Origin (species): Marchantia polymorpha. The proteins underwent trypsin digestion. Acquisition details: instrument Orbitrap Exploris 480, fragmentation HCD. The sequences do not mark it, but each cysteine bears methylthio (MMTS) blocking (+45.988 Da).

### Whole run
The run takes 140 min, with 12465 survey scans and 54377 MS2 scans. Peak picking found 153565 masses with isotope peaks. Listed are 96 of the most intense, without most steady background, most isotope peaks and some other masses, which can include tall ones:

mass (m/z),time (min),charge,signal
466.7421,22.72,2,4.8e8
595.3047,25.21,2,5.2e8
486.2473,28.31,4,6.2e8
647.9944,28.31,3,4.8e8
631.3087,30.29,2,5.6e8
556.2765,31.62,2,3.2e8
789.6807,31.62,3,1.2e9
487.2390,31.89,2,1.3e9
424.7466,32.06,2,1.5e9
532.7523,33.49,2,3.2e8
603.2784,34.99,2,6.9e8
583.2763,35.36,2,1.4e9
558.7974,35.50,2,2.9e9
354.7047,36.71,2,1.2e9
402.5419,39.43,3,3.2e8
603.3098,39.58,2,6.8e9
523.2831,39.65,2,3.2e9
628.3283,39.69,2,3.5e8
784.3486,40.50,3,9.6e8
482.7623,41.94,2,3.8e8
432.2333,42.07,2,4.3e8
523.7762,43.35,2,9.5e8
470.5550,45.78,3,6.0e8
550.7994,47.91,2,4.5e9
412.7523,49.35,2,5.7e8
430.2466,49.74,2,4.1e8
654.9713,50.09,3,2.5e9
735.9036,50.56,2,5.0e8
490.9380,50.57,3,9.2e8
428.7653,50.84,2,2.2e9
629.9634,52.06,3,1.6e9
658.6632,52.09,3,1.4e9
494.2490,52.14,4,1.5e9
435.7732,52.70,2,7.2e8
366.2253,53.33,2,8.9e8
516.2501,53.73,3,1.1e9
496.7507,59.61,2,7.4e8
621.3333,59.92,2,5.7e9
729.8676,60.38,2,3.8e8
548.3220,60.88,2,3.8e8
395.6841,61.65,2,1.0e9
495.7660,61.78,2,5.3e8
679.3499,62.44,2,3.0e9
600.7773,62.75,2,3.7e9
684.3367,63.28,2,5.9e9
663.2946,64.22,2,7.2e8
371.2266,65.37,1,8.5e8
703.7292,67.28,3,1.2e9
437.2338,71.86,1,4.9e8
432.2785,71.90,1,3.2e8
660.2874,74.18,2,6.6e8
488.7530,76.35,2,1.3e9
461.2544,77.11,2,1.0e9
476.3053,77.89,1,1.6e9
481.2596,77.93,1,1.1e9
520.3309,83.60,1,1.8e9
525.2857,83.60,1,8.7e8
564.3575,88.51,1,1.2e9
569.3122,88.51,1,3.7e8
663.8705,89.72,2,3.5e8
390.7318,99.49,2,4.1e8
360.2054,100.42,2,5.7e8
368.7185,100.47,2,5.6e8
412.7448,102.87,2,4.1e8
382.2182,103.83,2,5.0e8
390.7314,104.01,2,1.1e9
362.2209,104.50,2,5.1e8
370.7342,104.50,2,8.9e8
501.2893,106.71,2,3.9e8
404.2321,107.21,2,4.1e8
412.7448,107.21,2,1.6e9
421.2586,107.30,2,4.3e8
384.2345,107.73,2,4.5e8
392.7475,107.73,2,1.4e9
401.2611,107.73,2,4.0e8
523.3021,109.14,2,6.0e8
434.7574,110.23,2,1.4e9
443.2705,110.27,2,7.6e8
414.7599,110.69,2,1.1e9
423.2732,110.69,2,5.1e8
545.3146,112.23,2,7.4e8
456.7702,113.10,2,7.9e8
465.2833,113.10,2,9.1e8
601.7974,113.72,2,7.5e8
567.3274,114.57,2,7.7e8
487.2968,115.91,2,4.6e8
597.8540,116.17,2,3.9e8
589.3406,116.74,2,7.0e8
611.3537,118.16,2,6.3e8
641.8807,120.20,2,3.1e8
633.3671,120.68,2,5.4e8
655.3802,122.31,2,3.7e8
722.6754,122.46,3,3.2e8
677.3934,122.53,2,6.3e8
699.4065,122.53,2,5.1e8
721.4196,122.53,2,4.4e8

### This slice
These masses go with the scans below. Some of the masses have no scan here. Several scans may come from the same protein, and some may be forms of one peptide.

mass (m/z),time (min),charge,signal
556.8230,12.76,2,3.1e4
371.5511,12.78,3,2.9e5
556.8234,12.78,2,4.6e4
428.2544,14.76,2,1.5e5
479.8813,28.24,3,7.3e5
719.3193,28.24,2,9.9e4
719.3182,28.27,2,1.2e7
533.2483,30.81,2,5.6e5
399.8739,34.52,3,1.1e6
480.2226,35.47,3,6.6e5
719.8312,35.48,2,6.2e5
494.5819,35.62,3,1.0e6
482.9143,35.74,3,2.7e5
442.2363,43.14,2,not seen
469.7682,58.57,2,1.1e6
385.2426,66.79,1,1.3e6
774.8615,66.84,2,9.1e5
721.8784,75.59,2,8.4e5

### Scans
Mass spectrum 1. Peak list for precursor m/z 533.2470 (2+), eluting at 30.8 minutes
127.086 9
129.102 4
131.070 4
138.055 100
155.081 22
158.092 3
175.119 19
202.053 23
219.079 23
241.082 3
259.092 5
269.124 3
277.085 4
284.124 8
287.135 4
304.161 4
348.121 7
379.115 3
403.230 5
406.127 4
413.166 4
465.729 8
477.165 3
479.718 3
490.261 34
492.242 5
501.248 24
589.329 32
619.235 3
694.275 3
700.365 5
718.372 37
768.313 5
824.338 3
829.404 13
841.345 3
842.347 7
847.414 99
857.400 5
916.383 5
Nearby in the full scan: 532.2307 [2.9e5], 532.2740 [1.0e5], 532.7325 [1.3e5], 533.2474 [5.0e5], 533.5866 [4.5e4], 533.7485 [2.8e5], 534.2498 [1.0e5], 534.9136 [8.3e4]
Marked peaks: {"y7": 847.414, "y6": 718.372, "y4": 490.261, "y5": 589.329, "parent-CH4SO²⁺": 501.248, "b2": 219.079, "b2-CH4SO": 155.081, "y1": 175.119, "y7-H2O": 829.404, "b3-CH4SO": 284.124, "b3": 348.121, "y3": 403.230, "y6-H2O": 700.365, "int(EE)": 259.092, "y2": 304.161, "int(M[Oxidation]E)": 277.085, "int(M[Oxidation]EE)": 406.127, "y2-NH3": 287.135, "b4-CH4SO": 413.166, "int(EE-H2O)": 241.082, "b4": 477.165, "y1-NH3": 158.092}
Proposed sequence: AM[Oxidation]EEVSVER (prob. 0.99)
Protein: Uncharacterized protein (Mp_1g10310, A0AAF6ANL3)

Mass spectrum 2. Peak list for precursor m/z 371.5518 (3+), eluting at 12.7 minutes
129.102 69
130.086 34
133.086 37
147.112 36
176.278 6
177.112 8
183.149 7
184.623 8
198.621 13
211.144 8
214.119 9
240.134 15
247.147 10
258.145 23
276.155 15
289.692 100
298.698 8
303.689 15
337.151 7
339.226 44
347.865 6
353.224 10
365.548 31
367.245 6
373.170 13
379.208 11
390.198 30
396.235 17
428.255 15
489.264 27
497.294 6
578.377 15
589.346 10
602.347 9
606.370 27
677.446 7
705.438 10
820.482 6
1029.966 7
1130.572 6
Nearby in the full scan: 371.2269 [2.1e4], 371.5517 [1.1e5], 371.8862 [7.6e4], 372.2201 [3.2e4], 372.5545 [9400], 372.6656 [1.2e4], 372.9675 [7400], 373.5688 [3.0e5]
Marked peaks: {"y1-H2O": 129.102, "y1": 147.112, "y1-NH3": 130.086, "parent-H2O³⁺": 365.548, "y3": 390.198, "b5-H2O": 606.370, "y4": 489.264, "b2": 258.145, "b3-H2O": 396.235, "y2": 276.155, "b2-H2O": 240.134, "b5-H2O²⁺": 303.689, "y7²⁺": 428.255, "y3-NH3": 373.170, "b3-H2O²⁺": 198.621, "b6-H2O": 705.438, "b4-H2O²⁺": 247.147, "b6-H2O²⁺": 353.224, "y5": 602.347, "int(VN)": 214.119, "int(PL)": 211.144, "int(PL-CO)": 183.149, "int(RPL)": 367.245}
Proposed sequence: EKRPLVNEK (prob. 0.99)
Protein: Sugar phosphate transporter domain-containing protein (AXG93_3457s1370, A0A176VZI3)

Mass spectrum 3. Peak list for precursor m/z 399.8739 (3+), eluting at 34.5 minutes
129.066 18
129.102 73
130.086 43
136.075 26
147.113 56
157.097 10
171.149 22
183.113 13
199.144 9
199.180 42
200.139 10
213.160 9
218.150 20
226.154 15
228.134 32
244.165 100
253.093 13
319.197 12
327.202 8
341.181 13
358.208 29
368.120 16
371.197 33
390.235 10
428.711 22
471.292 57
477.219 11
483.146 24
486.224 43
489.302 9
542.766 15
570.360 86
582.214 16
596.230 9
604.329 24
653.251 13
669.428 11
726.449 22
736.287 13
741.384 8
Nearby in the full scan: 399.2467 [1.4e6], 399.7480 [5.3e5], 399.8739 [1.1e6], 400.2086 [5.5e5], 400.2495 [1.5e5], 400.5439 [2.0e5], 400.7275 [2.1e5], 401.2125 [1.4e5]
Marked peaks: {"y1-H2O": 129.102, "y5-H2O": 471.292, "y1": 147.113, "y1-NH3": 130.086, "y9²⁺": 486.224, "a2": 199.180, "y7²⁺": 371.197, "y6": 604.329, "int(DDHD)": 483.146, "y8²⁺": 428.711, "y2": 218.150, "int(DDH)": 368.120, "y10²⁺": 542.766, "y3": 319.197, "y9-H2O²⁺": 477.219, "y4": 390.235, "y2-H2O": 200.139, "y5": 489.302, "y7": 741.384}
Proposed sequence: LIDDHDVATAK (prob. 0.99)
Protein: Uncharacterized protein (Mp_1g10310, A0AAF6ANL3)
Likely co-fragmented peptide: AGVVLNPK [z=2] - b2 129.066, b3 228.134, y2 244.165, b4 327.202, y3 358.208, y5 570.360, y6 669.428, y7 726.449

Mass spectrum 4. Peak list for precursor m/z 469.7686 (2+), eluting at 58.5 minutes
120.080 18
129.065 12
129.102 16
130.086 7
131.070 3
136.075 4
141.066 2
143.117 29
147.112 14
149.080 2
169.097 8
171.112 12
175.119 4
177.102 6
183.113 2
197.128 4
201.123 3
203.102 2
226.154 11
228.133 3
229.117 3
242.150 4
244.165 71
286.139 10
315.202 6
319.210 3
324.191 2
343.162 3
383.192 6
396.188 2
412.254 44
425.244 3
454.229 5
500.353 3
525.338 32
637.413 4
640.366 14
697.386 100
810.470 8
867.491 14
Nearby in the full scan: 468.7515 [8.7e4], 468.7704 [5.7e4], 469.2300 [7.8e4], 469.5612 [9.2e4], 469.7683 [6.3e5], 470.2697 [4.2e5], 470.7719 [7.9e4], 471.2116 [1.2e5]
Marked peaks: {"y7": 697.386, "y2": 244.165, "y4": 412.254, "y5": 525.338, "int(GL-CO)": 143.117, "y1-H2O": 129.102, "y9": 867.491, "y1": 147.112, "y6": 640.366, "b2": 129.065, "int(GL)": 171.112, "y2-H2O": 226.154, "int(LGD)": 286.139, "int(PA)": 169.097, "y8": 810.470, "y1-NH3": 130.086, "int(GDLP)": 383.192, "y3": 315.202, "b3": 242.150, "y9-H2O²⁺": 425.244, "int(DL-CO)": 201.123, "int(GLGD)": 343.162, "int(DL)": 229.117, "int(GLG)": 228.133, "b5-H2O": 396.188}
Proposed sequence: AGLGDLPAPK (prob. 0.99)
Protein: Uncharacterized protein (Mp_1g10310, A0AAF6ANL3)

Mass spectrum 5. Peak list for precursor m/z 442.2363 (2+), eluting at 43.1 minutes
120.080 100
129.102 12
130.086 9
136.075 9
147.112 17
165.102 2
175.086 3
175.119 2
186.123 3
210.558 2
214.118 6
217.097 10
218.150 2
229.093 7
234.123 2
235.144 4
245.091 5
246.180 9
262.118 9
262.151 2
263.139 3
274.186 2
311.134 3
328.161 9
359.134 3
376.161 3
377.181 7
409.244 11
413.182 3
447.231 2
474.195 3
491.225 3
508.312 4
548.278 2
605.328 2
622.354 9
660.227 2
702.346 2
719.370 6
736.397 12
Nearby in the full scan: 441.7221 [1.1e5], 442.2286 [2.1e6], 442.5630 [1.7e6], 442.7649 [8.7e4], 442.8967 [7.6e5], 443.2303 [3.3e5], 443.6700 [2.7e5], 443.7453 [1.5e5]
Marked peaks: {"Imm-F": 120.080, "y1": 147.112, "y1-H2O": 129.102, "y6": 736.397, "y3": 409.244, "y2": 246.180, "y1-NH3": 130.086, "b2": 262.118, "int(NNV)": 328.161, "Imm-Y": 136.075, "y5": 622.354, "int(NVY)": 377.181, "int(NN)": 229.093, "y6-NH3": 719.370, "int(NV)": 214.118, "b2-NH3": 245.091, "y4": 508.312, "int(VY-CO)": 235.144, "int(NNVY)": 491.225, "int(NV-CO)": 186.123, "int(VY)": 263.139, "b3": 376.161, "b3-NH3": 359.134, "a2": 234.123, "y5-NH3": 605.328}
Proposed sequence: FNNVYVK (prob. 0.99)
Protein: Polyadenylate-binding protein (AXG93_2958s1340, A0A176VFN0)

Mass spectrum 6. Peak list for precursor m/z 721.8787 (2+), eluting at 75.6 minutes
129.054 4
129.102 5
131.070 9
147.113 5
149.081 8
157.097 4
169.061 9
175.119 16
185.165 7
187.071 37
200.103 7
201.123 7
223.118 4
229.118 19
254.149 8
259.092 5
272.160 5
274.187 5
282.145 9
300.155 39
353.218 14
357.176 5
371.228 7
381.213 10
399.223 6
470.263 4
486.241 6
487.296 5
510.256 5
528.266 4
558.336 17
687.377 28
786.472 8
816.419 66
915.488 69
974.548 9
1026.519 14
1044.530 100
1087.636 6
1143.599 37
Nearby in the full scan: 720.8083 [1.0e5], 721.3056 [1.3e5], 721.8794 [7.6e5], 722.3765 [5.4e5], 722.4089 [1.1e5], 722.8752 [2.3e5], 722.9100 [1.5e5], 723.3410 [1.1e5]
Marked peaks: {"y9": 1044.530, "y8": 915.488, "y7": 816.419, "b3": 300.155, "y10": 1143.599, "b2": 187.071, "y6": 687.377, "int(VE)": 229.118, "y5": 558.336, "y1": 175.119, "y9-H2O": 1026.519, "b4-H2O": 381.213, "b2-H2O": 169.061, "b3-H2O": 282.145, "int(VE-CO)": 201.123, "a4": 371.228, "b4": 399.223, "y4": 487.296, "a3": 272.160, "int(EE)": 259.092, "y2": 274.187, "b5-H2O": 510.256, "b5": 528.266}
Proposed sequence: EGLVEVEEANVVR (prob. 0.99)
Protein: Uncharacterized protein (Mp_1g10310, A0AAF6ANL3)
Likely co-fragmented peptide: SPTALSTPLATSLGK [z=2] - y1 147.113, b4 357.176, b5 470.263, y8 786.472, y10 974.548, y11 1087.636

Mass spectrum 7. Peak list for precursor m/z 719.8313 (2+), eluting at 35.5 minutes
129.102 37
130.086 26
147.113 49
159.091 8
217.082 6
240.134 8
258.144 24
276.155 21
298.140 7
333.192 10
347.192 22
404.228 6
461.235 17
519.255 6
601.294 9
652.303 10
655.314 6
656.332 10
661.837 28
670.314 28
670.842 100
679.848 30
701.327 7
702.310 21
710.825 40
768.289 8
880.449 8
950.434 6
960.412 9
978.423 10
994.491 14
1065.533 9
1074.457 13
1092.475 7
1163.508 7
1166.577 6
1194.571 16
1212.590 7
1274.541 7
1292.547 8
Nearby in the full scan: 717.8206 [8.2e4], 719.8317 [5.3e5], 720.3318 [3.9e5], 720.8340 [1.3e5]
Marked peaks: {"parent-H3PO4²⁺": 670.842, "y1": 147.113, "parent-H2O²⁺": 710.825, "y1-H2O": 129.102, "b6-H3PO4": 670.314, "y1-NH3": 130.086, "y2-H2O": 258.144, "y3": 347.192, "y2": 276.155, "y4": 461.235, "b11-H3PO4": 1194.571, "b9-H2O": 1074.457, "b8": 978.423, "b10-H3PO4": 1065.533, "b5": 601.294, "b8-H2O": 960.412, "b11": 1292.547, "b8-H3PO4": 880.449, "b6": 768.289, "b3-H2O": 298.140, "b9": 1092.475, "b11-H2O": 1274.541, "b10": 1163.508, "y11²⁺": 655.314, "b2": 217.082, "a8": 950.434}
Proposed sequence: ESVERS[Phospho]PLNAEK (prob. 0.99)
Protein: Uncharacterized protein (Mp_1g10310, A0AAF6ANL3)

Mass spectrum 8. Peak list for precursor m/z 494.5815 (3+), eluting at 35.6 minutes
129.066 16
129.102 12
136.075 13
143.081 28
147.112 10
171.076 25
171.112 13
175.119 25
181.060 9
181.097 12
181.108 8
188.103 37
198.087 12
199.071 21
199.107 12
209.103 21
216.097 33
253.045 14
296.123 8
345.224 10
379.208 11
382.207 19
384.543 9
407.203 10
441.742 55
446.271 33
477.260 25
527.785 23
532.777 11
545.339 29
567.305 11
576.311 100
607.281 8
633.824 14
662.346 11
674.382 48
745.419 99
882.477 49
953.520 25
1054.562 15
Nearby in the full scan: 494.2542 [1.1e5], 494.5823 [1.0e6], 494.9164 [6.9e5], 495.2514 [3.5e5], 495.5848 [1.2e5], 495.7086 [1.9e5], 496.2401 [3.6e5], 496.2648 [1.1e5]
Marked peaks: {"y11²⁺": 576.311, "y7": 745.419, "y8²⁺": 441.742, "y8": 882.477, "y6": 674.382, "a2": 188.103, "y4": 446.271, "b2": 216.097, "y5": 545.339, "y9": 953.520, "y1": 175.119, "y9²⁺": 477.260, "y10²⁺": 527.785, "b2-NH3": 199.071, "int(AH)": 209.103, "y10": 1054.562, "y12²⁺": 633.824, "int(AV)": 171.112, "b2-H2O": 198.087, "int(PT-H2O)": 181.097, "int(PT)": 199.107, "y11-H2O²⁺": 567.305, "y3": 345.224, "int(PTAH)": 407.203, "y11³⁺": 384.543, "int(AH-CO)": 181.108, "int(PTAHAE)": 607.281}
Proposed sequence: NTDPTAHAEVTAVR (prob. 0.99)
Protein: CMP/dCMP-type deaminase domain-containing protein (AXG93_3472s1170, A0A176WQ98)

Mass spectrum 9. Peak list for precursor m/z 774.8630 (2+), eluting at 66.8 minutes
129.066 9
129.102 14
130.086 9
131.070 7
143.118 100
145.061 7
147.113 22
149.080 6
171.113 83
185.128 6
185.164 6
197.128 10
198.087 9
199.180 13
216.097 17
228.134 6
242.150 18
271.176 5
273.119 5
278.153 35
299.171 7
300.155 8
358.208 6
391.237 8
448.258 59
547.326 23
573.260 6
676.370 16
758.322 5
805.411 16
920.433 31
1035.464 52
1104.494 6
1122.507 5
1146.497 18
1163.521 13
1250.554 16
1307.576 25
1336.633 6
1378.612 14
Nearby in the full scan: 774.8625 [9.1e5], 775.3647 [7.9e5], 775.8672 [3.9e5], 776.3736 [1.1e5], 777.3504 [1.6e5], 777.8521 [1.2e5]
Marked peaks: {"a2": 143.118, "b2": 171.113, "y4": 448.258, "y9": 1035.464, "y2": 278.153, "y8": 920.433, "y12": 1307.576, "y5": 547.326, "y1": 147.113, "b3": 242.150, "y10-NH3": 1146.497, "int(SQ)": 216.097, "y7": 805.411, "y11": 1250.554, "y6": 676.370, "y13": 1378.612, "y1-H2O": 129.102, "y10": 1163.521, "y1-NH3": 130.086, "int(AG)": 129.066, "int(SQ-H2O)": 198.087, "y3": 391.237, "int(GS)": 145.061, "b4": 299.171, "y10-H2O²⁺": 573.260, "int(LA)": 185.128, "int(GSQ)": 273.119, "a4": 271.176}
Proposed sequence: GLAGSQDDEEVGLMK (prob. 0.99)
Protein: Sugar phosphate transporter domain-containing protein (AXG93_3457s1370, A0A176VZI3)

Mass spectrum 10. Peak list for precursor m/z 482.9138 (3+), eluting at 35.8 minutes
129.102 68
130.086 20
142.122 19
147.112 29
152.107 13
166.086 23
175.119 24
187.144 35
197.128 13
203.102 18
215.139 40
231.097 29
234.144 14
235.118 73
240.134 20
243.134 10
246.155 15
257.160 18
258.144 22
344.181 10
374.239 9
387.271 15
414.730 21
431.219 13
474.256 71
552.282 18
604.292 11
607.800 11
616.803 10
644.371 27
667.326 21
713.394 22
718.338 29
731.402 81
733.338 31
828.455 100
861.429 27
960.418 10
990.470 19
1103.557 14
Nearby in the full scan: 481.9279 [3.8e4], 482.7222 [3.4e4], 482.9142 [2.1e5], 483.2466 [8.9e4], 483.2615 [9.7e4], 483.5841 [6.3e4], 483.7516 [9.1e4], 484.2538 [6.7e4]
Marked peaks: {"y1-H2O": 129.102, "b2": 215.139, "a2": 187.144, "y6": 733.338, "y1": 147.112, "y7": 861.429, "y2-NH3": 258.144, "y11²⁺": 667.326, "y1-NH3": 130.086, "y8": 990.470, "y2-H2O": 257.160, "y9²⁺": 552.282, "y9": 1103.557, "b2-H2O": 197.128, "y7²⁺": 431.219, "y10-H2O²⁺": 607.800, "y5": 604.292, "y10²⁺": 616.803, "b3": 344.181, "y3": 374.239}
Proposed sequence: LTELEKEDDVQK (prob. 0.99)
Protein: Autophagy-related protein 16 domain-containing protein (AXG93_4201s1020, A0A176WBJ5)

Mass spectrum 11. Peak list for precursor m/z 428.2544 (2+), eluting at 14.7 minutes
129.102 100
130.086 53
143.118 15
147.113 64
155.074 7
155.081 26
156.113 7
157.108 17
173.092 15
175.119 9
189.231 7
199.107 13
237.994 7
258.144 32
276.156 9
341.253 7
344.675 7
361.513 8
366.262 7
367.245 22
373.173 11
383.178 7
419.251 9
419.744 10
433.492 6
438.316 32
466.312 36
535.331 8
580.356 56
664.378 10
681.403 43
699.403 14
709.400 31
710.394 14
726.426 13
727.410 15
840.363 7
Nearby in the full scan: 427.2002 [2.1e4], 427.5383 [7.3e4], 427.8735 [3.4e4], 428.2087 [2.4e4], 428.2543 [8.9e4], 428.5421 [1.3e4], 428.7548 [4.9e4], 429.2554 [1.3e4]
Marked peaks: {"y1-H2O": 129.102, "y1": 147.113, "b5": 580.356, "y1-NH3": 130.086, "a6": 681.403, "b4": 466.312, "y2-H2O": 258.144, "a4": 438.316, "b6": 709.400, "b3": 367.245, "y6": 699.403, "y3-NH3": 373.173, "parent-NH3²⁺": 419.744, "parent-H2O²⁺": 419.251, "y2": 276.156}
Proposed sequence: RPLVNEK (prob. 0.99)
Protein: Sugar phosphate transporter domain-containing protein (AXG93_3457s1370, A0A176VZI3)

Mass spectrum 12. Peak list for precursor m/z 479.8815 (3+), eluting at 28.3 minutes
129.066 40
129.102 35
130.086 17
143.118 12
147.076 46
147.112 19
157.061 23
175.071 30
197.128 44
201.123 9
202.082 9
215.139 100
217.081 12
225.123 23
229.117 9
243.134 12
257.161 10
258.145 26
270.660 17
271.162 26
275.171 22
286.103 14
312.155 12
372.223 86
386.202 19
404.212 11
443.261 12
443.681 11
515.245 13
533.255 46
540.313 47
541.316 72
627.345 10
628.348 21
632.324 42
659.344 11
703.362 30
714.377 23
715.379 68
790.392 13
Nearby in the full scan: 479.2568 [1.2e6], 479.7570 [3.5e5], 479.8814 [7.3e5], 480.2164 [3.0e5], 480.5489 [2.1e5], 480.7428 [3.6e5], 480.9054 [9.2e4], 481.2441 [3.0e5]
Marked peaks: {"a2": 147.076, "y4": 533.255, "y5": 632.324, "y1-H2O": 129.102, "y6": 703.362, "b2": 175.071, "y2-NH3": 258.145, "b2-H2O": 157.061, "y2": 275.171, "y1": 147.112, "y3-H2O": 386.202, "y1-NH3": 130.086, "b3-H2O": 286.103, "y4-H2O": 515.245, "y7": 790.392, "y3": 404.212, "y2-H2O": 257.161}
Proposed sequence: SSEGADTSAVEEQK (prob. 0.99)
Protein: DUF7932 domain-containing protein (AXG93_2035s1110, A0A176VP88)
Likely co-fragmented peptide: ELSSPAPGAK [z=2] - b2 243.134, y4 372.223, y5 443.261, y6 540.313, y7 627.345, y8 714.377

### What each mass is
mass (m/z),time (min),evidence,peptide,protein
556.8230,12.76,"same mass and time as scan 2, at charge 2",EKRPLVNEK,Sugar phosphate transporter domain-containing protein (A0A176VZI3)
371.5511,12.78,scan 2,EKRPLVNEK,Sugar phosphate transporter domain-containing protein (A0A176VZI3)
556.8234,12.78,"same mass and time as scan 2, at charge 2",EKRPLVNEK,Sugar phosphate transporter domain-containing protein (A0A176VZI3)
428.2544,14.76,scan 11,RPLVNEK,Sugar phosphate transporter domain-containing protein (A0A176VZI3)
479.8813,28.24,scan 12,SSEGADTSAVEEQK,DUF7932 domain-containing protein (A0A176VP88)
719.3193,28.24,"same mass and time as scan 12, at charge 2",SSEGADTSAVEEQK,DUF7932 domain-containing protein (A0A176VP88)
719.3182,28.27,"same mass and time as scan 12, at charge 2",SSEGADTSAVEEQK,DUF7932 domain-containing protein (A0A176VP88)
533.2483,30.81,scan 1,AM[Oxidation]EEVSVER,Uncharacterized protein (A0AAF6ANL3)
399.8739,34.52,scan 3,LIDDHDVATAK,Uncharacterized protein (A0AAF6ANL3)
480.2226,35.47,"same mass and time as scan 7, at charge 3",ESVERS[Phospho]PLNAEK,Uncharacterized protein (A0AAF6ANL3)
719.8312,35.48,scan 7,ESVERS[Phospho]PLNAEK,Uncharacterized protein (A0AAF6ANL3)
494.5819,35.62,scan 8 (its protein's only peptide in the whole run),NTDPTAHAEVTAVR,CMP/dCMP-type deaminase domain-containing protein (A0A176WQ98) (rests on one peptide)
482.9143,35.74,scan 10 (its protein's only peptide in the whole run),LTELEKEDDVQK,Autophagy-related protein 16 domain-containing protein (A0A176WBJ5) (rests on one peptide)
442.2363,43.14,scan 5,FNNVYVK,Polyadenylate-binding protein (A0A176VFN0)
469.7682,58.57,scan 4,AGLGDLPAPK,Uncharacterized protein (A0AAF6ANL3)
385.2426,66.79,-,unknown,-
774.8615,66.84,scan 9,GLAGSQDDEEVGLMK,Sugar phosphate transporter domain-containing protein (A0A176VZI3)
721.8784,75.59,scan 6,EGLVEVEEANVVR,Uncharacterized protein (A0AAF6ANL3)

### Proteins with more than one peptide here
- Scans 1, 3, 4, 6 and 7: 5 peptides of Uncharacterized protein (Mp_1g10310, A0AAF6ANL3). These scans cover residues 480-489, 801-811, 870-890 and 920-932 of its 954 residues.
- Scans 2, 9 and 11: 3 peptides of Sugar phosphate transporter domain-containing protein (AXG93_3457s1370, A0A176VZI3). These scans cover residues 309-317 and 321-335 of its 427 residues.